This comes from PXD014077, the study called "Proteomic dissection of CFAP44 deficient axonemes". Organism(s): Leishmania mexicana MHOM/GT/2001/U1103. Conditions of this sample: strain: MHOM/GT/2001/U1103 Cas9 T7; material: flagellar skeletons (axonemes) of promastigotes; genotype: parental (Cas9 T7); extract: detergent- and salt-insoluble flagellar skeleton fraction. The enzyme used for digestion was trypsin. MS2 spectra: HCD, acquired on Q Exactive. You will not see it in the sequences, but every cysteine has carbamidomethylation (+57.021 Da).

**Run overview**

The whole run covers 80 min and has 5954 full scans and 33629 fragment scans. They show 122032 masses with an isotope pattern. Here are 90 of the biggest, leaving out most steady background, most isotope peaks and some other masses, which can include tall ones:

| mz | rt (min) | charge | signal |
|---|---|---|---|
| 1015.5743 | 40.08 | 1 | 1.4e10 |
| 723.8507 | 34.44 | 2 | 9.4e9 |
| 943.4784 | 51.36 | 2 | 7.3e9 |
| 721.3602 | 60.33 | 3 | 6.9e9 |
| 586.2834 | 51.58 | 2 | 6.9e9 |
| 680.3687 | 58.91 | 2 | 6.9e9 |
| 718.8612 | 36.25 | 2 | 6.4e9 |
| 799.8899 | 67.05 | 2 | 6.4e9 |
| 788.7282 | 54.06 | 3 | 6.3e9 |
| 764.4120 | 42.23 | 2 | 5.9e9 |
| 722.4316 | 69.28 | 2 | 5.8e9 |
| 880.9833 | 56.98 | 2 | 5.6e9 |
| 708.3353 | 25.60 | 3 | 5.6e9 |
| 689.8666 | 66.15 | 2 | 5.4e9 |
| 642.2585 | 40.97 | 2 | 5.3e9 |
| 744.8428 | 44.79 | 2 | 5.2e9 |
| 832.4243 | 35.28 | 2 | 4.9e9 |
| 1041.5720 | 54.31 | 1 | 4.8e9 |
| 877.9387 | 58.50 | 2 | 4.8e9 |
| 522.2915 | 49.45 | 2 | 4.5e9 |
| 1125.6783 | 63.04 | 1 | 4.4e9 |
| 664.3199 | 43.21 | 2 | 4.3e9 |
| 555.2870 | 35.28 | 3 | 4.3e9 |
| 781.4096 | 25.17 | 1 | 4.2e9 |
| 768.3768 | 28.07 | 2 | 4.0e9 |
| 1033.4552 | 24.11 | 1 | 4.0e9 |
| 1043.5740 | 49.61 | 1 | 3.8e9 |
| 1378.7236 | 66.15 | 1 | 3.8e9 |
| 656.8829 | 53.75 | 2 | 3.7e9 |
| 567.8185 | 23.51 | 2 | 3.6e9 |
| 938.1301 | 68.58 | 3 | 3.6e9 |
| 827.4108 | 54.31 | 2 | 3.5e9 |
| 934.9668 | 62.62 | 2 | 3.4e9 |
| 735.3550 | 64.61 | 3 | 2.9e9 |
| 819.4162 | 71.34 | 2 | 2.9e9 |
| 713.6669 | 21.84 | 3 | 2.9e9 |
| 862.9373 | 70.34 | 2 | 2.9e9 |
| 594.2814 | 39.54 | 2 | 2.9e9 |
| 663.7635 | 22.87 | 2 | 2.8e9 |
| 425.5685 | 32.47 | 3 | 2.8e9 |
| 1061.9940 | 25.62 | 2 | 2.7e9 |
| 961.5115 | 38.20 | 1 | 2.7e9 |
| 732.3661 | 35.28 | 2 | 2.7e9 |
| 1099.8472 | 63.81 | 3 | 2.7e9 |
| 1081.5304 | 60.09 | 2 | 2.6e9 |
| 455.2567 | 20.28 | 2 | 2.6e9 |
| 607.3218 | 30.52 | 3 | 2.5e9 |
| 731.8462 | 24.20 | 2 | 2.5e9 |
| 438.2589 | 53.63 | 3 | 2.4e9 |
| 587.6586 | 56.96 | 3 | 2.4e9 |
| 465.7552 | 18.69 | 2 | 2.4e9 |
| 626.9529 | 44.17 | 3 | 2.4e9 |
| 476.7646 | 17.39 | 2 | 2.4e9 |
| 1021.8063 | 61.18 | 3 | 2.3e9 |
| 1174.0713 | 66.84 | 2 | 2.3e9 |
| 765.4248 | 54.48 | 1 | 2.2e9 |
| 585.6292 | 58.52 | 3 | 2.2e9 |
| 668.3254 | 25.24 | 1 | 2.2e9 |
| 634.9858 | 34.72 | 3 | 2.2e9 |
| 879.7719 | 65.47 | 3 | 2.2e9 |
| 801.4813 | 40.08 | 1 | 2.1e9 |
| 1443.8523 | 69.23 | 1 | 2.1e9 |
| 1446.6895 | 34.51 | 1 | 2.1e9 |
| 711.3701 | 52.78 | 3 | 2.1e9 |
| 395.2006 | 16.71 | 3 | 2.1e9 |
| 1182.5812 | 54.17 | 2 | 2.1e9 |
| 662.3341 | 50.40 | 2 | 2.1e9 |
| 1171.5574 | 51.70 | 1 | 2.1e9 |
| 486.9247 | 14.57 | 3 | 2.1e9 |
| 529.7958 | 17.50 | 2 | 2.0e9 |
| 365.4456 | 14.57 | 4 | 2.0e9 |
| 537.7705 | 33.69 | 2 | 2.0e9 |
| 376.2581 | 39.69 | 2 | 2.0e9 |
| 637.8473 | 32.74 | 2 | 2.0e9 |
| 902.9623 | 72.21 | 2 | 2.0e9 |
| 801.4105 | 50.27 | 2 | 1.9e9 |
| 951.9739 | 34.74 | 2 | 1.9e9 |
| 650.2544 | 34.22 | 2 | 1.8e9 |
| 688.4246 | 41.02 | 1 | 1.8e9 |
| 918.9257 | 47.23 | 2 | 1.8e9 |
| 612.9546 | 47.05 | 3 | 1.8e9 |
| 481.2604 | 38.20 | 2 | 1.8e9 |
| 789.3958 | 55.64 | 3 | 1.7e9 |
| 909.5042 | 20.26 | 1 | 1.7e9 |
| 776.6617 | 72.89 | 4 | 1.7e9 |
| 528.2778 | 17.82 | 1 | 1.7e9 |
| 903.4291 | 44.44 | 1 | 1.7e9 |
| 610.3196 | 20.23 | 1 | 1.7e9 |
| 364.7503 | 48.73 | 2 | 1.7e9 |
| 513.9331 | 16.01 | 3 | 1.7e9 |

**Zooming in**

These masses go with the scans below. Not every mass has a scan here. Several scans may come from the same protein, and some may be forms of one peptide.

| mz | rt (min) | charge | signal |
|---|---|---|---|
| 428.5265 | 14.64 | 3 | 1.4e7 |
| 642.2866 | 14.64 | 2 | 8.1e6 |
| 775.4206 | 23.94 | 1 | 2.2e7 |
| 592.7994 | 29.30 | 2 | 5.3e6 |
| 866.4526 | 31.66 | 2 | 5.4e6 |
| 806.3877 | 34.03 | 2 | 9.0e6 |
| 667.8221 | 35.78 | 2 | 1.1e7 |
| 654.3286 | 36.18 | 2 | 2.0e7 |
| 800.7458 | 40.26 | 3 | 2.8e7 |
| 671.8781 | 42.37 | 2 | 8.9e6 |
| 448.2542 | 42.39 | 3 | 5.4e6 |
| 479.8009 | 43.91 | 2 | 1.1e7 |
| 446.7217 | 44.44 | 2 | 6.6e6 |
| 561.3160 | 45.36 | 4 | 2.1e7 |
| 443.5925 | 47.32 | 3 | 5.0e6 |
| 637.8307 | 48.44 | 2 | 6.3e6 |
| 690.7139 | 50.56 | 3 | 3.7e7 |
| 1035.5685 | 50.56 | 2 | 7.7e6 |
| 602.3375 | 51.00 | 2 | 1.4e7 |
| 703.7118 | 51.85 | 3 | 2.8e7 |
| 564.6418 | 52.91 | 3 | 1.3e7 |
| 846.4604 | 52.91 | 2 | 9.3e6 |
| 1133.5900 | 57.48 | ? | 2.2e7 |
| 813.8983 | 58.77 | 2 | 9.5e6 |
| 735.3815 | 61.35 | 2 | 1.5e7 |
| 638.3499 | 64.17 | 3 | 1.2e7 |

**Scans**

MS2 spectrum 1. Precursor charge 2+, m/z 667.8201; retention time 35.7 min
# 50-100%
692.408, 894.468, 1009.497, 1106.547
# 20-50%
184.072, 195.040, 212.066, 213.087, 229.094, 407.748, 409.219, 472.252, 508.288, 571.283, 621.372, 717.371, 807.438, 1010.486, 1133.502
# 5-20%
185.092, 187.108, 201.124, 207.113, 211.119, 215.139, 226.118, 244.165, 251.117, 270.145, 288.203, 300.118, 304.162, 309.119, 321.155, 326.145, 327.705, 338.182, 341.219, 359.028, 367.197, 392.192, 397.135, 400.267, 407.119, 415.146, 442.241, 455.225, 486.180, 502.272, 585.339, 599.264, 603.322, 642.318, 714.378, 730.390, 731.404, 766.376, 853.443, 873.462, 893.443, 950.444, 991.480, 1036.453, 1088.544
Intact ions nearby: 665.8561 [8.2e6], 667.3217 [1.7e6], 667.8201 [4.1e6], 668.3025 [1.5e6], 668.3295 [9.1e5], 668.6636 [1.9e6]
Annotated peaks:
mz,ion
185.092,internal PD-CO
212.066,b2-NH3
213.087,internal PD
229.094,b2
300.118,internal PDS
309.119,b3-NH3
321.155,y2-NH3
326.145,b3
338.182,y2
392.192,y3-NH3
409.219,y3
415.146,internal PDSD
486.180,internal PDSDA
508.288,y4
599.264,internal PDSDAL
621.372,y5
692.408,y6
807.438,y7
894.468,y8
991.480,y9-H2O
1009.497,y9
1088.544,y10-H2O
1106.547,y10
Possible sequences:
1) NNPDSDALVAYR (confidence 0.99)

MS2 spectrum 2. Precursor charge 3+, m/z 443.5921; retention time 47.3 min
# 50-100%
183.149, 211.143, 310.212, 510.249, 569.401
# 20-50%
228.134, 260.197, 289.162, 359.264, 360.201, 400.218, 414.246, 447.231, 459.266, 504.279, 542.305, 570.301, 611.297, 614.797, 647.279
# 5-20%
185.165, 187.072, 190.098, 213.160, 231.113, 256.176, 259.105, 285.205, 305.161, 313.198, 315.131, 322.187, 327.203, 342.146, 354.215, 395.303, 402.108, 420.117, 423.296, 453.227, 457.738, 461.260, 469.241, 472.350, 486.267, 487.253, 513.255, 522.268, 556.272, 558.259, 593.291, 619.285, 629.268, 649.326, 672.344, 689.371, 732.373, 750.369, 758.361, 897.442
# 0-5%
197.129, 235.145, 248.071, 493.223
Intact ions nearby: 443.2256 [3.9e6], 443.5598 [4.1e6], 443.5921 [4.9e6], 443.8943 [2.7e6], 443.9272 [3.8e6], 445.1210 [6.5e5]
Annotated peaks:
mz,ion
211.143,b2-NH3
260.197,y2
285.205,y5 2+
310.212,internal PLV
359.264,y3
400.218,b4
420.117,internal GDSC
423.296,internal IPLV
469.241,b5-H2O
472.350,y4
487.253,b5
569.401,y5
619.285,a6
629.268,b6-H2O
647.279,b6
Possible sequences:
1) KVGDSCIPLVLK (confidence 0.99)
Likely co-fragmented peptide: RVGEQFTGMFR (3+), giving b2 256.176, b3 313.198, y2 322.187, y3 453.227, y4 510.249, b5 570.301, y5 611.297, y6 758.361

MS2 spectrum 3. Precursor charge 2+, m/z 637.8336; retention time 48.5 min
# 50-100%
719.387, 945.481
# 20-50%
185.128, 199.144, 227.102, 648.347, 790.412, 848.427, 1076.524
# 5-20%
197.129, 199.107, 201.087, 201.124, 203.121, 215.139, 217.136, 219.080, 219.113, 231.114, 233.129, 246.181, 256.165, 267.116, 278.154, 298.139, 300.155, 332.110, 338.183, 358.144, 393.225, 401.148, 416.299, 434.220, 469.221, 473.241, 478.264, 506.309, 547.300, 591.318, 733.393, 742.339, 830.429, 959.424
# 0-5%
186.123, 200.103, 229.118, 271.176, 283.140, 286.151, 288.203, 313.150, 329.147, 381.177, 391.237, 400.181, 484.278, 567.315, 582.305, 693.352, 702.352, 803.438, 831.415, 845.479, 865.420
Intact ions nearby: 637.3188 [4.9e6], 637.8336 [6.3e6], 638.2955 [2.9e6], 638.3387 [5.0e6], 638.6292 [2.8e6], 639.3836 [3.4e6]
Annotated peaks:
mz,ion
197.129,internal TL-H2O
199.107,internal PE-CO
199.144,b2
201.087,internal EA
203.121,internal VM-CO
215.139,internal TL
227.102,internal PE
231.114,internal VM
286.151,y2-NH3
298.139,internal PEA
358.144,internal MPE
434.220,y3
473.241,y8 2+
547.300,y4
648.347,y5
702.352,y6-NH3
719.387,y6
830.429,y7-H2O
848.427,y7
945.481,y8
1076.524,y9
Possible sequences:
1) VVMPEATLMQR (confidence 0.99)

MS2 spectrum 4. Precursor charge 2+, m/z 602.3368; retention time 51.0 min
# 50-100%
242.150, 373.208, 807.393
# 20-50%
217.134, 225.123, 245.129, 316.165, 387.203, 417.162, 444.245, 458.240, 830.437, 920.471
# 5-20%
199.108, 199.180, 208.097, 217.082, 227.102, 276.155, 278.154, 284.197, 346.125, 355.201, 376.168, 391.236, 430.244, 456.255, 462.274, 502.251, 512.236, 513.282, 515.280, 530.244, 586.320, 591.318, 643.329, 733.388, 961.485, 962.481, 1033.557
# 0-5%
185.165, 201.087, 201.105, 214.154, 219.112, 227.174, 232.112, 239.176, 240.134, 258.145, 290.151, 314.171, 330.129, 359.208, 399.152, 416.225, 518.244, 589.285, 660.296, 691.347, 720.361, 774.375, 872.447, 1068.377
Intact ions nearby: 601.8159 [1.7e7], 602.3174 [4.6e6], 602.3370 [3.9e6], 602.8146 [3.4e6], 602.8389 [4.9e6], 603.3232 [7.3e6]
Annotated peaks:
mz,ion
278.154,y2
284.197,b3
391.236,y3
462.274,y4
591.318,y5
720.361,y6
807.393,y7
920.471,y8
1033.557,y9
Possible sequences:
1) AVIISEEALMK (confidence 0.99)
Likely co-fragmented peptide: LQMPFAAAPEK (2+), giving b2 242.150, y2 276.155, y3 373.208, y4 444.245, y5 515.280, y6 586.320, y7 733.388, y8 830.437, y9 961.485

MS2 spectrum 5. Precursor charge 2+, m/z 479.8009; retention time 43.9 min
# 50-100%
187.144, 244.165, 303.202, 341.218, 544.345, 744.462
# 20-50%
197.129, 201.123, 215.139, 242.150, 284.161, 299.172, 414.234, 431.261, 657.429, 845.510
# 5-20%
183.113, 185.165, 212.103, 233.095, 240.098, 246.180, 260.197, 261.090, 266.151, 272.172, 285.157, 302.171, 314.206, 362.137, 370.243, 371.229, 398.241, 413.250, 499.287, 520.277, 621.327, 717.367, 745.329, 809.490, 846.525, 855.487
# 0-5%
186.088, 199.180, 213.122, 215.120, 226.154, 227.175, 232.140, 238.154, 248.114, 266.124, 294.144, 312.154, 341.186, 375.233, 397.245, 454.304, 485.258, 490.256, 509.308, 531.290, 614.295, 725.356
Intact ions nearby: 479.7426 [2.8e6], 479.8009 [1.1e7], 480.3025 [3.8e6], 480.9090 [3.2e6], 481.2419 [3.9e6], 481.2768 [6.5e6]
Annotated peaks:
mz,ion
183.113,internal SI-H2O
186.088,internal QG
187.144,a2
197.129,b2-H2O
199.180,internal IL-CO
201.123,internal SI
215.139,b2
227.175,internal IL
242.150,internal LQ
246.180,y2
284.161,b3-H2O
285.157,internal QGV
299.172,internal LQG
302.171,b3
303.202,y3
314.206,internal SIL
397.245,b4-H2O
398.241,internal LQGV
413.250,y4-H2O
414.234,y4-NH3
431.261,y4
544.345,y5
657.429,y6
744.462,y7
845.510,y8
Possible sequences:
1) LTSILQGVK (confidence 0.99)

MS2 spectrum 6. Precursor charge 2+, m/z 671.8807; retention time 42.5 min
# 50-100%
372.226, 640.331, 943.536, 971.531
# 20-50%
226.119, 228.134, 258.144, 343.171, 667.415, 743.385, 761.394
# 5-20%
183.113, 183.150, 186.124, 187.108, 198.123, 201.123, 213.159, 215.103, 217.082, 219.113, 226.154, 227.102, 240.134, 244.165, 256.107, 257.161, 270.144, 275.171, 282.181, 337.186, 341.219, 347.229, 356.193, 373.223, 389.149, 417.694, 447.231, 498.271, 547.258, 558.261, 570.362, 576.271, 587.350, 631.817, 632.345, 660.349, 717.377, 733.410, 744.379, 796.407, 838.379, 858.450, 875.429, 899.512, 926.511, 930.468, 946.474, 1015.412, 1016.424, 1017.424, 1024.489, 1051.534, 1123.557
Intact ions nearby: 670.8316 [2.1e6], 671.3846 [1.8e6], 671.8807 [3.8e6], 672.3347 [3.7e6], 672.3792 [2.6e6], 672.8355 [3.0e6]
Annotated peaks:
mz,ion
257.161,y2-H2O
258.144,y2-NH3
275.171,y2
343.171,b3
372.226,y3
547.258,b5
660.349,b6
743.385,b7-H2O
744.379,b7-NH3
761.394,b7
858.450,b8
943.536,a9
971.531,b9
Possible sequences:
1) RADGFLTPLPQK (confidence 0.99)

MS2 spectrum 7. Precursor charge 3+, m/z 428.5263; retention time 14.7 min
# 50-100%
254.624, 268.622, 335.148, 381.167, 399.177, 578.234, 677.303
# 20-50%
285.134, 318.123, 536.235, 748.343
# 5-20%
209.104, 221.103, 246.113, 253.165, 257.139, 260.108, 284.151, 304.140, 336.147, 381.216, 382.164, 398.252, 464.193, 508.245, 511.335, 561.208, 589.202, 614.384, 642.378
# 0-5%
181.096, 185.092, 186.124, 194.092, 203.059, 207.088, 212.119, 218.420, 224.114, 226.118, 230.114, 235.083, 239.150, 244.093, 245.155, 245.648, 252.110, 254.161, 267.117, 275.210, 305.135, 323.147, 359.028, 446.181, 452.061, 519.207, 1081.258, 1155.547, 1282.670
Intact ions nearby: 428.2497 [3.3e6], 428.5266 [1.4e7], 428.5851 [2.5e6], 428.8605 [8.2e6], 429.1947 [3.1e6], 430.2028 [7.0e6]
Annotated peaks:
mz,ion
209.104,internal HA
224.114,internal NH-CO
244.093,internal NE
252.110,internal NH
257.139,a2
260.108,b4-NH3 2+
268.622,b4 2+
285.134,b2
304.140,b5 2+
318.123,y2-NH3
323.147,internal NHA
335.148,y2
381.167,b3-H2O
399.177,b3
446.181,y3-H2O
464.193,y3
508.245,a4
519.207,b4-NH3
536.235,b4
561.208,y4-NH3
578.234,y4
677.303,y5
748.343,y6
Possible sequences:
1) HFNHAVNECR (confidence 0.90)

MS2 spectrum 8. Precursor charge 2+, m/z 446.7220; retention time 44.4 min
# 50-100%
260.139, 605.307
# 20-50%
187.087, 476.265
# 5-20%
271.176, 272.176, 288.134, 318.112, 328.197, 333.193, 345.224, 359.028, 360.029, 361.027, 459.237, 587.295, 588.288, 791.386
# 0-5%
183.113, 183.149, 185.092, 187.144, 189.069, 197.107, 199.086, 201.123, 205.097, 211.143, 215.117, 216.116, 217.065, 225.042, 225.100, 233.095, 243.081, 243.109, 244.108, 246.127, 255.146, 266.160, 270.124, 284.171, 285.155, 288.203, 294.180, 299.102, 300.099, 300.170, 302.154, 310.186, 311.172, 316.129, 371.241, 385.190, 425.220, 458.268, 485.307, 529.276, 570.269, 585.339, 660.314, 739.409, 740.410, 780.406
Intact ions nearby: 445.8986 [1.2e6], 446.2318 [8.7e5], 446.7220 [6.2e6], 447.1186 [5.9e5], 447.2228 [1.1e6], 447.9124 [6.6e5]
Annotated peaks:
mz,ion
189.069,internal MG
260.139,a2
270.124,b2-H2O
271.176,y2-NH3
288.134,b2
288.203,y2
300.099,internal EMG-H2O
302.154,internal MGL
316.129,internal WE
318.112,internal EMG
328.197,y3-NH3
345.224,y3
459.237,y4-NH3
476.265,y4
587.295,y5-H2O
605.307,y5
791.386,y6
Possible sequences:
1) TWEMGLR (confidence 0.99)

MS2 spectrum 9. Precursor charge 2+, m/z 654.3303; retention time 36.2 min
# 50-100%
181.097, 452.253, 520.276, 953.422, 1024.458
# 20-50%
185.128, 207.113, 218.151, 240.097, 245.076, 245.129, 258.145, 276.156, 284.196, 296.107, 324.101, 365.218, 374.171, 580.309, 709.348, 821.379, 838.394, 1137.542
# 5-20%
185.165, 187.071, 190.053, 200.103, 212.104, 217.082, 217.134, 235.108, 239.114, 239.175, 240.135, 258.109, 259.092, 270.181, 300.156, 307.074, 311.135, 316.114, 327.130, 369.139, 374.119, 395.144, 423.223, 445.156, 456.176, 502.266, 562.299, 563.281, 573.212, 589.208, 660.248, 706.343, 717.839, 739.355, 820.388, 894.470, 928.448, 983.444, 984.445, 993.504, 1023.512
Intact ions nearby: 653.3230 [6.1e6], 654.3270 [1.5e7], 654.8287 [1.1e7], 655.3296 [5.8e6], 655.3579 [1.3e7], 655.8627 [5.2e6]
Annotated peaks:
mz,ion
218.151,y2
284.196,b3
300.156,internal LAD
316.114,internal ADE
365.218,y3
374.119,internal DEE
445.156,internal ADEE
452.253,y4
562.299,y5-H2O
563.281,y5-NH3
580.309,y5
709.348,y6
820.388,y7-H2O
838.394,y7
953.422,y8
1024.458,y9
1137.542,y10
Possible sequences:
1) AVLADEEQSFAK (confidence 0.99)
Likely co-fragmented peptide: YCYNGEPFEK (2+), giving y2 276.156, b2 324.101, y3 423.223, y4 520.276, y6 706.343, y8 983.444

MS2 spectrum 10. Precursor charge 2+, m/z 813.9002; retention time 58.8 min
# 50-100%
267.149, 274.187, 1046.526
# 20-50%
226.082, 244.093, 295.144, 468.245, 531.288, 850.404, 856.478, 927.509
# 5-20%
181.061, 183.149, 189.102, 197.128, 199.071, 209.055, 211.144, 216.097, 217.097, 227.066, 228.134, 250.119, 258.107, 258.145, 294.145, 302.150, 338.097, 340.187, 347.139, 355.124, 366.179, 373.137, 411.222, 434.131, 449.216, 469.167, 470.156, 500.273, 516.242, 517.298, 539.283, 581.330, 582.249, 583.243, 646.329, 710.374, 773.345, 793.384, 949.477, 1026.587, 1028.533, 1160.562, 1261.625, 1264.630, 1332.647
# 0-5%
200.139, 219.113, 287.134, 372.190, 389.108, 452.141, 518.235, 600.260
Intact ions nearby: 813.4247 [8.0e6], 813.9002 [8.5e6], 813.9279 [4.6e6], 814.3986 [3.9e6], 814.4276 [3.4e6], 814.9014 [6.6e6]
Annotated peaks:
mz,ion
197.128,internal PV
216.097,internal TN
219.113,internal FA
258.107,internal DAA
267.149,a2
274.187,y2
287.134,internal ATN
295.144,b2
366.179,b3
372.190,y3-NH3
449.216,b4-H2O
516.242,internal PVGFD
531.288,y5
793.384,y7
850.404,y8
949.477,y9
1046.526,y10
1160.562,y11
1261.625,y12
1332.647,y13
Possible sequences:
1) FFATNPVGFDAADVR (confidence 0.99)
Likely co-fragmented peptide: ENENLVAPLEQLEK (2+), giving b2 244.093, b3 373.137, y4 517.298, b5 600.260, y7 856.478, y8 927.509, y9 1026.587

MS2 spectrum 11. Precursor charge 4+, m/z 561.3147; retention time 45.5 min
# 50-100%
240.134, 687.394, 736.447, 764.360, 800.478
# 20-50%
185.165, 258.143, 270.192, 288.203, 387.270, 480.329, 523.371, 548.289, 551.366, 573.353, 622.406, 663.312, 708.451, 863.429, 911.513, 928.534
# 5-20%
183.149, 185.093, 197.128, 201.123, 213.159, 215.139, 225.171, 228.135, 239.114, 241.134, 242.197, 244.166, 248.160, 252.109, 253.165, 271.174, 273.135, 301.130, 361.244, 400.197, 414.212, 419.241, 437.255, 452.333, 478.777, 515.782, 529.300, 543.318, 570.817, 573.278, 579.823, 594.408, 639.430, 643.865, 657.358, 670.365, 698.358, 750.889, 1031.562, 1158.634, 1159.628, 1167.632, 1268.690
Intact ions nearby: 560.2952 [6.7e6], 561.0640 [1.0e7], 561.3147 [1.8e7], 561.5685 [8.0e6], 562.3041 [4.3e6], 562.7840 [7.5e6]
Annotated peaks:
mz,ion
185.165,internal VL-CO
213.159,internal VL
228.135,internal LN
239.114,internal HT
242.197,a2
252.109,internal NH
253.165,b2-NH3
270.192,b2
271.174,y2-NH3
273.135,internal NW-CO
288.203,y2
301.130,internal NW
387.270,y3
400.197,internal NWV
414.212,internal LNW
437.255,b8 2+
452.333,a4
478.777,b9-H2O 2+
480.329,b4
523.371,a5
529.300,b10-H2O 2+
551.366,b5
573.353,y4
579.823,b11-H2O 2+
594.408,a6
622.406,b6
657.358,b12 2+
670.365,y5-NH3
687.394,y5
708.451,a7
736.447,b7
800.478,y6
911.513,y7-NH3
928.534,y7
1158.634,b11-H2O
1159.628,b11-NH3
Possible sequences:
1) RLPIAANHTTTHQLNWVLR at M+1 (confidence 0.99)

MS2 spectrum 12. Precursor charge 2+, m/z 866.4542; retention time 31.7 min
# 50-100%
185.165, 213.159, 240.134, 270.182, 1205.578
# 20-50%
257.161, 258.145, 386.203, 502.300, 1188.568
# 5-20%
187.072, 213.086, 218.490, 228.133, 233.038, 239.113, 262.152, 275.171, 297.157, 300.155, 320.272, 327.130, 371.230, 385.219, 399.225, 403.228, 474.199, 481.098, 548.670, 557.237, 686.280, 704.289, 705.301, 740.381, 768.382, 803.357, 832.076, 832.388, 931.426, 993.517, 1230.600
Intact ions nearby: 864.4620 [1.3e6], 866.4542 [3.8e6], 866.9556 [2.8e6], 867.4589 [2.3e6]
Annotated peaks:
mz,ion
185.165,a2
187.072,internal GE
213.086,internal PD
213.159,b2
228.133,internal VQ
257.161,y2-H2O
258.145,y2-NH3
270.182,b3
275.171,y2
300.155,internal LGE
327.130,internal PDN
371.230,a4
385.219,y3-H2O
386.203,y3-NH3
399.225,b4
403.228,y3
474.199,internal PDNF
502.300,y4
704.289,internal PDNFTE
1188.568,y10-NH3
1205.578,y10
1230.600,b11
Possible sequences:
1) VLGEKPDNFTEVQQK (confidence 0.99)

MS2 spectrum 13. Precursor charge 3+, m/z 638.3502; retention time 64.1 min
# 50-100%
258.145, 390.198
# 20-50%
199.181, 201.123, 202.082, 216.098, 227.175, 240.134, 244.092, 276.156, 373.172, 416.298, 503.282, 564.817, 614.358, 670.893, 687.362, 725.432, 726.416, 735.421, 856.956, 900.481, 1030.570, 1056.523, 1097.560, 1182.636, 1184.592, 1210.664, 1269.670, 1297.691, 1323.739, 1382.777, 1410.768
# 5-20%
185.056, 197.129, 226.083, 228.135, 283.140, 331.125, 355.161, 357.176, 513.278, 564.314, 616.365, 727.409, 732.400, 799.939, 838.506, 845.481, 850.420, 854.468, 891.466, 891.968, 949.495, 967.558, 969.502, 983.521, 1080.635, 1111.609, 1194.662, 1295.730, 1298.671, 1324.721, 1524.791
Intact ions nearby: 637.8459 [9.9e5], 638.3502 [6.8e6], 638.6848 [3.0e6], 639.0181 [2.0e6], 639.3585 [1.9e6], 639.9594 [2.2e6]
Annotated peaks:
mz,ion
199.181,internal LL-CO
201.123,b2
202.082,internal SN
216.098,internal NE-CO
226.083,internal NE-H2O
227.175,internal LL
228.135,internal LN
244.092,internal NE
258.145,y2-H2O
276.156,y2
331.125,internal SNE
357.176,internal VEQ
373.172,y3-NH3
390.198,y3
503.282,y4
513.278,internal RVEQ
564.817,y9 2+
614.358,y10 2+
616.365,y5
670.893,y11 2+
726.416,y6-H2O
727.409,y6-NH3
735.421,y12 2+
799.939,y13 2+
856.956,y14 2+
891.466,y15-H2O 2+
891.968,y15-NH3 2+
900.481,y15 2+
1111.609,y9-NH3
1210.664,y10-NH3
1297.691,b11
1410.768,b12
Possible sequences:
1) LSNEELVRVEQLLNEK (confidence 0.99)

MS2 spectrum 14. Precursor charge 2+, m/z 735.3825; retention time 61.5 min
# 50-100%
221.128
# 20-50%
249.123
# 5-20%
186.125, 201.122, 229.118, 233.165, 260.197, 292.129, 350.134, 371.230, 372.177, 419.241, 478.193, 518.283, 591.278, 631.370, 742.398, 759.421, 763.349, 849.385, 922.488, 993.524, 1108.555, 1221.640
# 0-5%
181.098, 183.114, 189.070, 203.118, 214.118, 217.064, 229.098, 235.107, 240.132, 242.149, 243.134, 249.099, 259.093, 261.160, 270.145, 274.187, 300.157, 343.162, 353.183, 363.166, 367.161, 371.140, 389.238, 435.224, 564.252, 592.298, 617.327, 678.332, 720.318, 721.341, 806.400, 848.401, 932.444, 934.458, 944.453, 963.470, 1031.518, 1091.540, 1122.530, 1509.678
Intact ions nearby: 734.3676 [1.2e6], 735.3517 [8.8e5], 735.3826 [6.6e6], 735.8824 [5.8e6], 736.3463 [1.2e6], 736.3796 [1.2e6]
Annotated peaks:
mz,ion
201.122,internal ID-CO
221.128,a2
229.118,internal ID
233.165,internal FI-CO
235.107,internal AY
242.149,internal QL
243.134,internal LE
249.123,b2
259.093,internal EE
260.197,y2
261.160,internal FI
292.129,internal YQ
300.157,internal IDA
350.134,internal DAY
363.166,internal AYQ
371.230,y3-H2O
372.177,internal LEE
389.238,y3
478.193,internal DAYQ
518.283,y4
631.370,y5
742.398,y6-NH3
759.421,y6
922.488,y7
934.458,b8-H2O
993.524,y8
1091.540,y9-NH3
1108.555,y9
1221.640,y10
Possible sequences:
1) TFIDAYQLEELK (confidence 0.99)

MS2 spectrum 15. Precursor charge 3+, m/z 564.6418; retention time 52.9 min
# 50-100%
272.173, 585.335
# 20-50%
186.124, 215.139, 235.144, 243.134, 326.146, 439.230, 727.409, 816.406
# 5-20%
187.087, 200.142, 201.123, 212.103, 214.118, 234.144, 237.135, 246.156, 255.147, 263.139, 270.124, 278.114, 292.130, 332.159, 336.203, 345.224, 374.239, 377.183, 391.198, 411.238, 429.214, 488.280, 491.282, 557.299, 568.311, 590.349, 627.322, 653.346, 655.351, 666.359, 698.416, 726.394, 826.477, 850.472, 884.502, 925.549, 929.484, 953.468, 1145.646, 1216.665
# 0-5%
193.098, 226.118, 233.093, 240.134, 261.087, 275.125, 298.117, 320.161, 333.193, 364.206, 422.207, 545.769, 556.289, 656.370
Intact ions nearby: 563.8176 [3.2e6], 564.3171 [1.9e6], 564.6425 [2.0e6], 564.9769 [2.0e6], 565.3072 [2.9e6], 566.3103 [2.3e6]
Annotated peaks:
mz,ion
234.144,y2
235.144,a2
263.139,b2
292.130,internal AGY
320.161,internal GYV
336.203,internal VVH
364.206,y7 2+
377.183,b3
391.198,internal VAGY
491.282,y5
590.349,y6
727.409,y7
826.477,y8
925.549,y9
1216.665,y12
Possible sequences:
1) VYNVAGYVVHVGSLSK (confidence 0.99)

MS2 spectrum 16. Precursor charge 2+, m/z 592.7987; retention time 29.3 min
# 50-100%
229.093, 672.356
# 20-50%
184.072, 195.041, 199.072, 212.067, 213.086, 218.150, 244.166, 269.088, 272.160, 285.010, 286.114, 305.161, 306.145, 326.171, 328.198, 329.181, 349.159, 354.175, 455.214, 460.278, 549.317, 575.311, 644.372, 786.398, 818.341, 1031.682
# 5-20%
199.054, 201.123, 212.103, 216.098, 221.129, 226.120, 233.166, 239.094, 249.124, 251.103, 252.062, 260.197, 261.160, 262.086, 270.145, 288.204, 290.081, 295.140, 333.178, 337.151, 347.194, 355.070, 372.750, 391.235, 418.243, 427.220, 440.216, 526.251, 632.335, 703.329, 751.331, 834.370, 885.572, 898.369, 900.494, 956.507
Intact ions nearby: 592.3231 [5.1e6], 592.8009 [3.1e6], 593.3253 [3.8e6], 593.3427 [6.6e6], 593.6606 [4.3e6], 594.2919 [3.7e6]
Annotated peaks:
mz,ion
201.123,y2-NH3
212.067,b2-NH3
218.150,y2
229.093,b2
269.088,b3-NH3
286.114,b3
326.171,internal PDL
329.181,y3-H2O
347.194,y3
440.216,internal LNPD
455.214,internal PDLE
460.278,y4
526.251,internal PDLEA
575.311,y5
672.356,y6
786.398,y7
956.507,y9
Possible sequences:
1) NNGLNPDLEAK (confidence 0.99)

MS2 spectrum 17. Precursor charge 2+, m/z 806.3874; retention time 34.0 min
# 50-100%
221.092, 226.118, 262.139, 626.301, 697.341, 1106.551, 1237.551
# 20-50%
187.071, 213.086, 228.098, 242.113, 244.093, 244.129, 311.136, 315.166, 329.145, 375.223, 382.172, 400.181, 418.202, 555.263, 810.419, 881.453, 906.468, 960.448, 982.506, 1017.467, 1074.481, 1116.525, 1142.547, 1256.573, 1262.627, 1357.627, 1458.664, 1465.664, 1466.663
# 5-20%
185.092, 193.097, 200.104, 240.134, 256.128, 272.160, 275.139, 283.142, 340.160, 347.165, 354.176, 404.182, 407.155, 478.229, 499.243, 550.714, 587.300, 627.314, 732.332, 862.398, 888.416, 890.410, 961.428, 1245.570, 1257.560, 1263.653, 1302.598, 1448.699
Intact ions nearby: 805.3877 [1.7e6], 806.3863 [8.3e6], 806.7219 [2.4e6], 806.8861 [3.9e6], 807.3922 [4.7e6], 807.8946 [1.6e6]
Annotated peaks:
mz,ion
193.097,a2
221.092,b2
244.093,internal GEG
244.129,y2-H2O
262.139,y2
375.223,y3
407.155,b4
587.300,y5
862.398,b8
906.468,y7
1106.551,y9
1237.551,b11
1262.627,y11
1448.699,y13
1465.664,b13
1466.663,b13 isotope
Possible sequences:
1) YGEGVAERYPDLDK (confidence 0.99)

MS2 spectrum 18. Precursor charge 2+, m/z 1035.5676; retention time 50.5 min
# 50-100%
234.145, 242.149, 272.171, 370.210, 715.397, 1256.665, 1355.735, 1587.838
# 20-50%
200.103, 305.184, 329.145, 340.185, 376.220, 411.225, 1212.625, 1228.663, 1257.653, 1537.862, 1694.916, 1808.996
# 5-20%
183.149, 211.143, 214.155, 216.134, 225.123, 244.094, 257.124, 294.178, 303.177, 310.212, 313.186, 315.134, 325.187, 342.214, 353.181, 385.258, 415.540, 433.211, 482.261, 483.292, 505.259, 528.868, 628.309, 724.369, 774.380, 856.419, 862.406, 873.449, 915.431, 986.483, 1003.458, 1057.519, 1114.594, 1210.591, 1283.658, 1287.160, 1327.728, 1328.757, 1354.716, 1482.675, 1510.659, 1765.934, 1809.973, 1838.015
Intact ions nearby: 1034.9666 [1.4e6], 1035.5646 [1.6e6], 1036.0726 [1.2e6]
Annotated peaks:
mz,ion
183.149,internal LP-CO
200.103,internal QA
211.143,internal LP
214.155,a2
216.134,y2-H2O
225.123,b2-NH3
234.145,y2
242.149,b2
257.124,internal QAG
305.184,y3
310.212,internal LPV
313.186,b3
340.185,internal PLE
342.214,a4
353.181,b4-NH3
370.210,b4
376.220,y4
411.225,internal PLEA
482.261,internal PLEAA
483.292,b5
505.259,y5
715.397,y7
774.380,internal PVYREE
1228.663,y11
1256.665,b11
1355.735,b12
1587.838,y14
1694.916,b15
1765.934,b16
Possible sequences:
1) IQAGLPVYREEVPLEAASK (confidence 0.99)

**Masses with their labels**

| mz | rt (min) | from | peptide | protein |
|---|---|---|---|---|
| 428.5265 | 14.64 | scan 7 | HFNHAVNECR | Alanine--tRNA ligase (E9AVY6) |
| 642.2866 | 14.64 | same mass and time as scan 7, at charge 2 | HFNHAVNECR | Alanine--tRNA ligase (E9AVY6) |
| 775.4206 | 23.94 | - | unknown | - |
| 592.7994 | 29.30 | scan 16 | NNGLNPDLEAK | Alanine--tRNA ligase (E9AVY6) |
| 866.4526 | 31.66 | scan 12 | VLGEKPDNFTEVQQK | Alanine--tRNA ligase (E9AVY6) |
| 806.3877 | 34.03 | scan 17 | YGEGVAERYPDLDK | Phospholipid/glycerol acyltransferase domain-containing protein (E9AR64) |
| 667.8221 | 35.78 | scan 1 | NNPDSDALVAYR | Alanine--tRNA ligase (E9AVY6) |
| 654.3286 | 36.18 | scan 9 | AVLADEEQSFAK | Alanine--tRNA ligase (E9AVY6) |
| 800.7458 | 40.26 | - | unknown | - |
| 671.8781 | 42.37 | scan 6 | RADGFLTPLPQK | Alanine--tRNA ligase (E9AVY6) |
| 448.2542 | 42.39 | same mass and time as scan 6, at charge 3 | RADGFLTPLPQK | Alanine--tRNA ligase (E9AVY6) |
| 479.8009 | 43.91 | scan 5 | LTSILQGVK | Alanine--tRNA ligase (E9AVY6) |
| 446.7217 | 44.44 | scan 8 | TWEMGLR | Alanine--tRNA ligase (E9AVY6) |
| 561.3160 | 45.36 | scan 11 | RLPIAANHTTTHQLNWVLR at M+1 | Alanine--tRNA ligase (E9AVY6) |
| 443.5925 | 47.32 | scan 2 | KVGDSCIPLVLK | Alanine--tRNA ligase (E9AVY6) |
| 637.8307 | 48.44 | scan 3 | VVMPEATLMQR | Phospholipid/glycerol acyltransferase domain-containing protein (E9AR64) |
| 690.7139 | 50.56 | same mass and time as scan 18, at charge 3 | IQAGLPVYREEVPLEAASK | Alanine--tRNA ligase (E9AVY6) |
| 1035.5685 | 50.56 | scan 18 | IQAGLPVYREEVPLEAASK | Alanine--tRNA ligase (E9AVY6) |
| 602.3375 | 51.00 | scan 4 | AVIISEEALMK | Alanine--tRNA ligase (E9AVY6) |
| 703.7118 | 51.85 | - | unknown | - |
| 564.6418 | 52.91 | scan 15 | VYNVAGYVVHVGSLSK | Alanine--tRNA ligase (E9AVY6) |
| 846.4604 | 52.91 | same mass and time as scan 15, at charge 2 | VYNVAGYVVHVGSLSK | Alanine--tRNA ligase (E9AVY6) |
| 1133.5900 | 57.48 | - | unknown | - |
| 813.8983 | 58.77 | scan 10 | FFATNPVGFDAADVR | Phospholipid/glycerol acyltransferase domain-containing protein (E9AR64) |
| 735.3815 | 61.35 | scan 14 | TFIDAYQLEELK | Alanine--tRNA ligase (E9AVY6) |
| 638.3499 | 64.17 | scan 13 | LSNEELVRVEQLLNEK | Alanine--tRNA ligase (E9AVY6) |

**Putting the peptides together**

- Scans 1, 2, 4, 5, 6, 7, 8, 9, 11, 12, 13, 14, 15, 16 and 18: 15 peptides of Alanine--tRNA ligase (LMXM_22_1540, E9AVY6). These scans cover residues 144-154, 225-236, 247-255, 285-296, 375-403, 464-475, 559-574, 595-613, 615-629, 648-682, 741-751 and 800-811 of its 962 residues.
- Scans 3, 10 and 17: 3 peptides of Phospholipid/glycerol acyltransferase domain-containing protein (LMXM_17_0910, E9AR64). These scans cover residues 102-115, 345-359 and 450-460 of its 477 residues.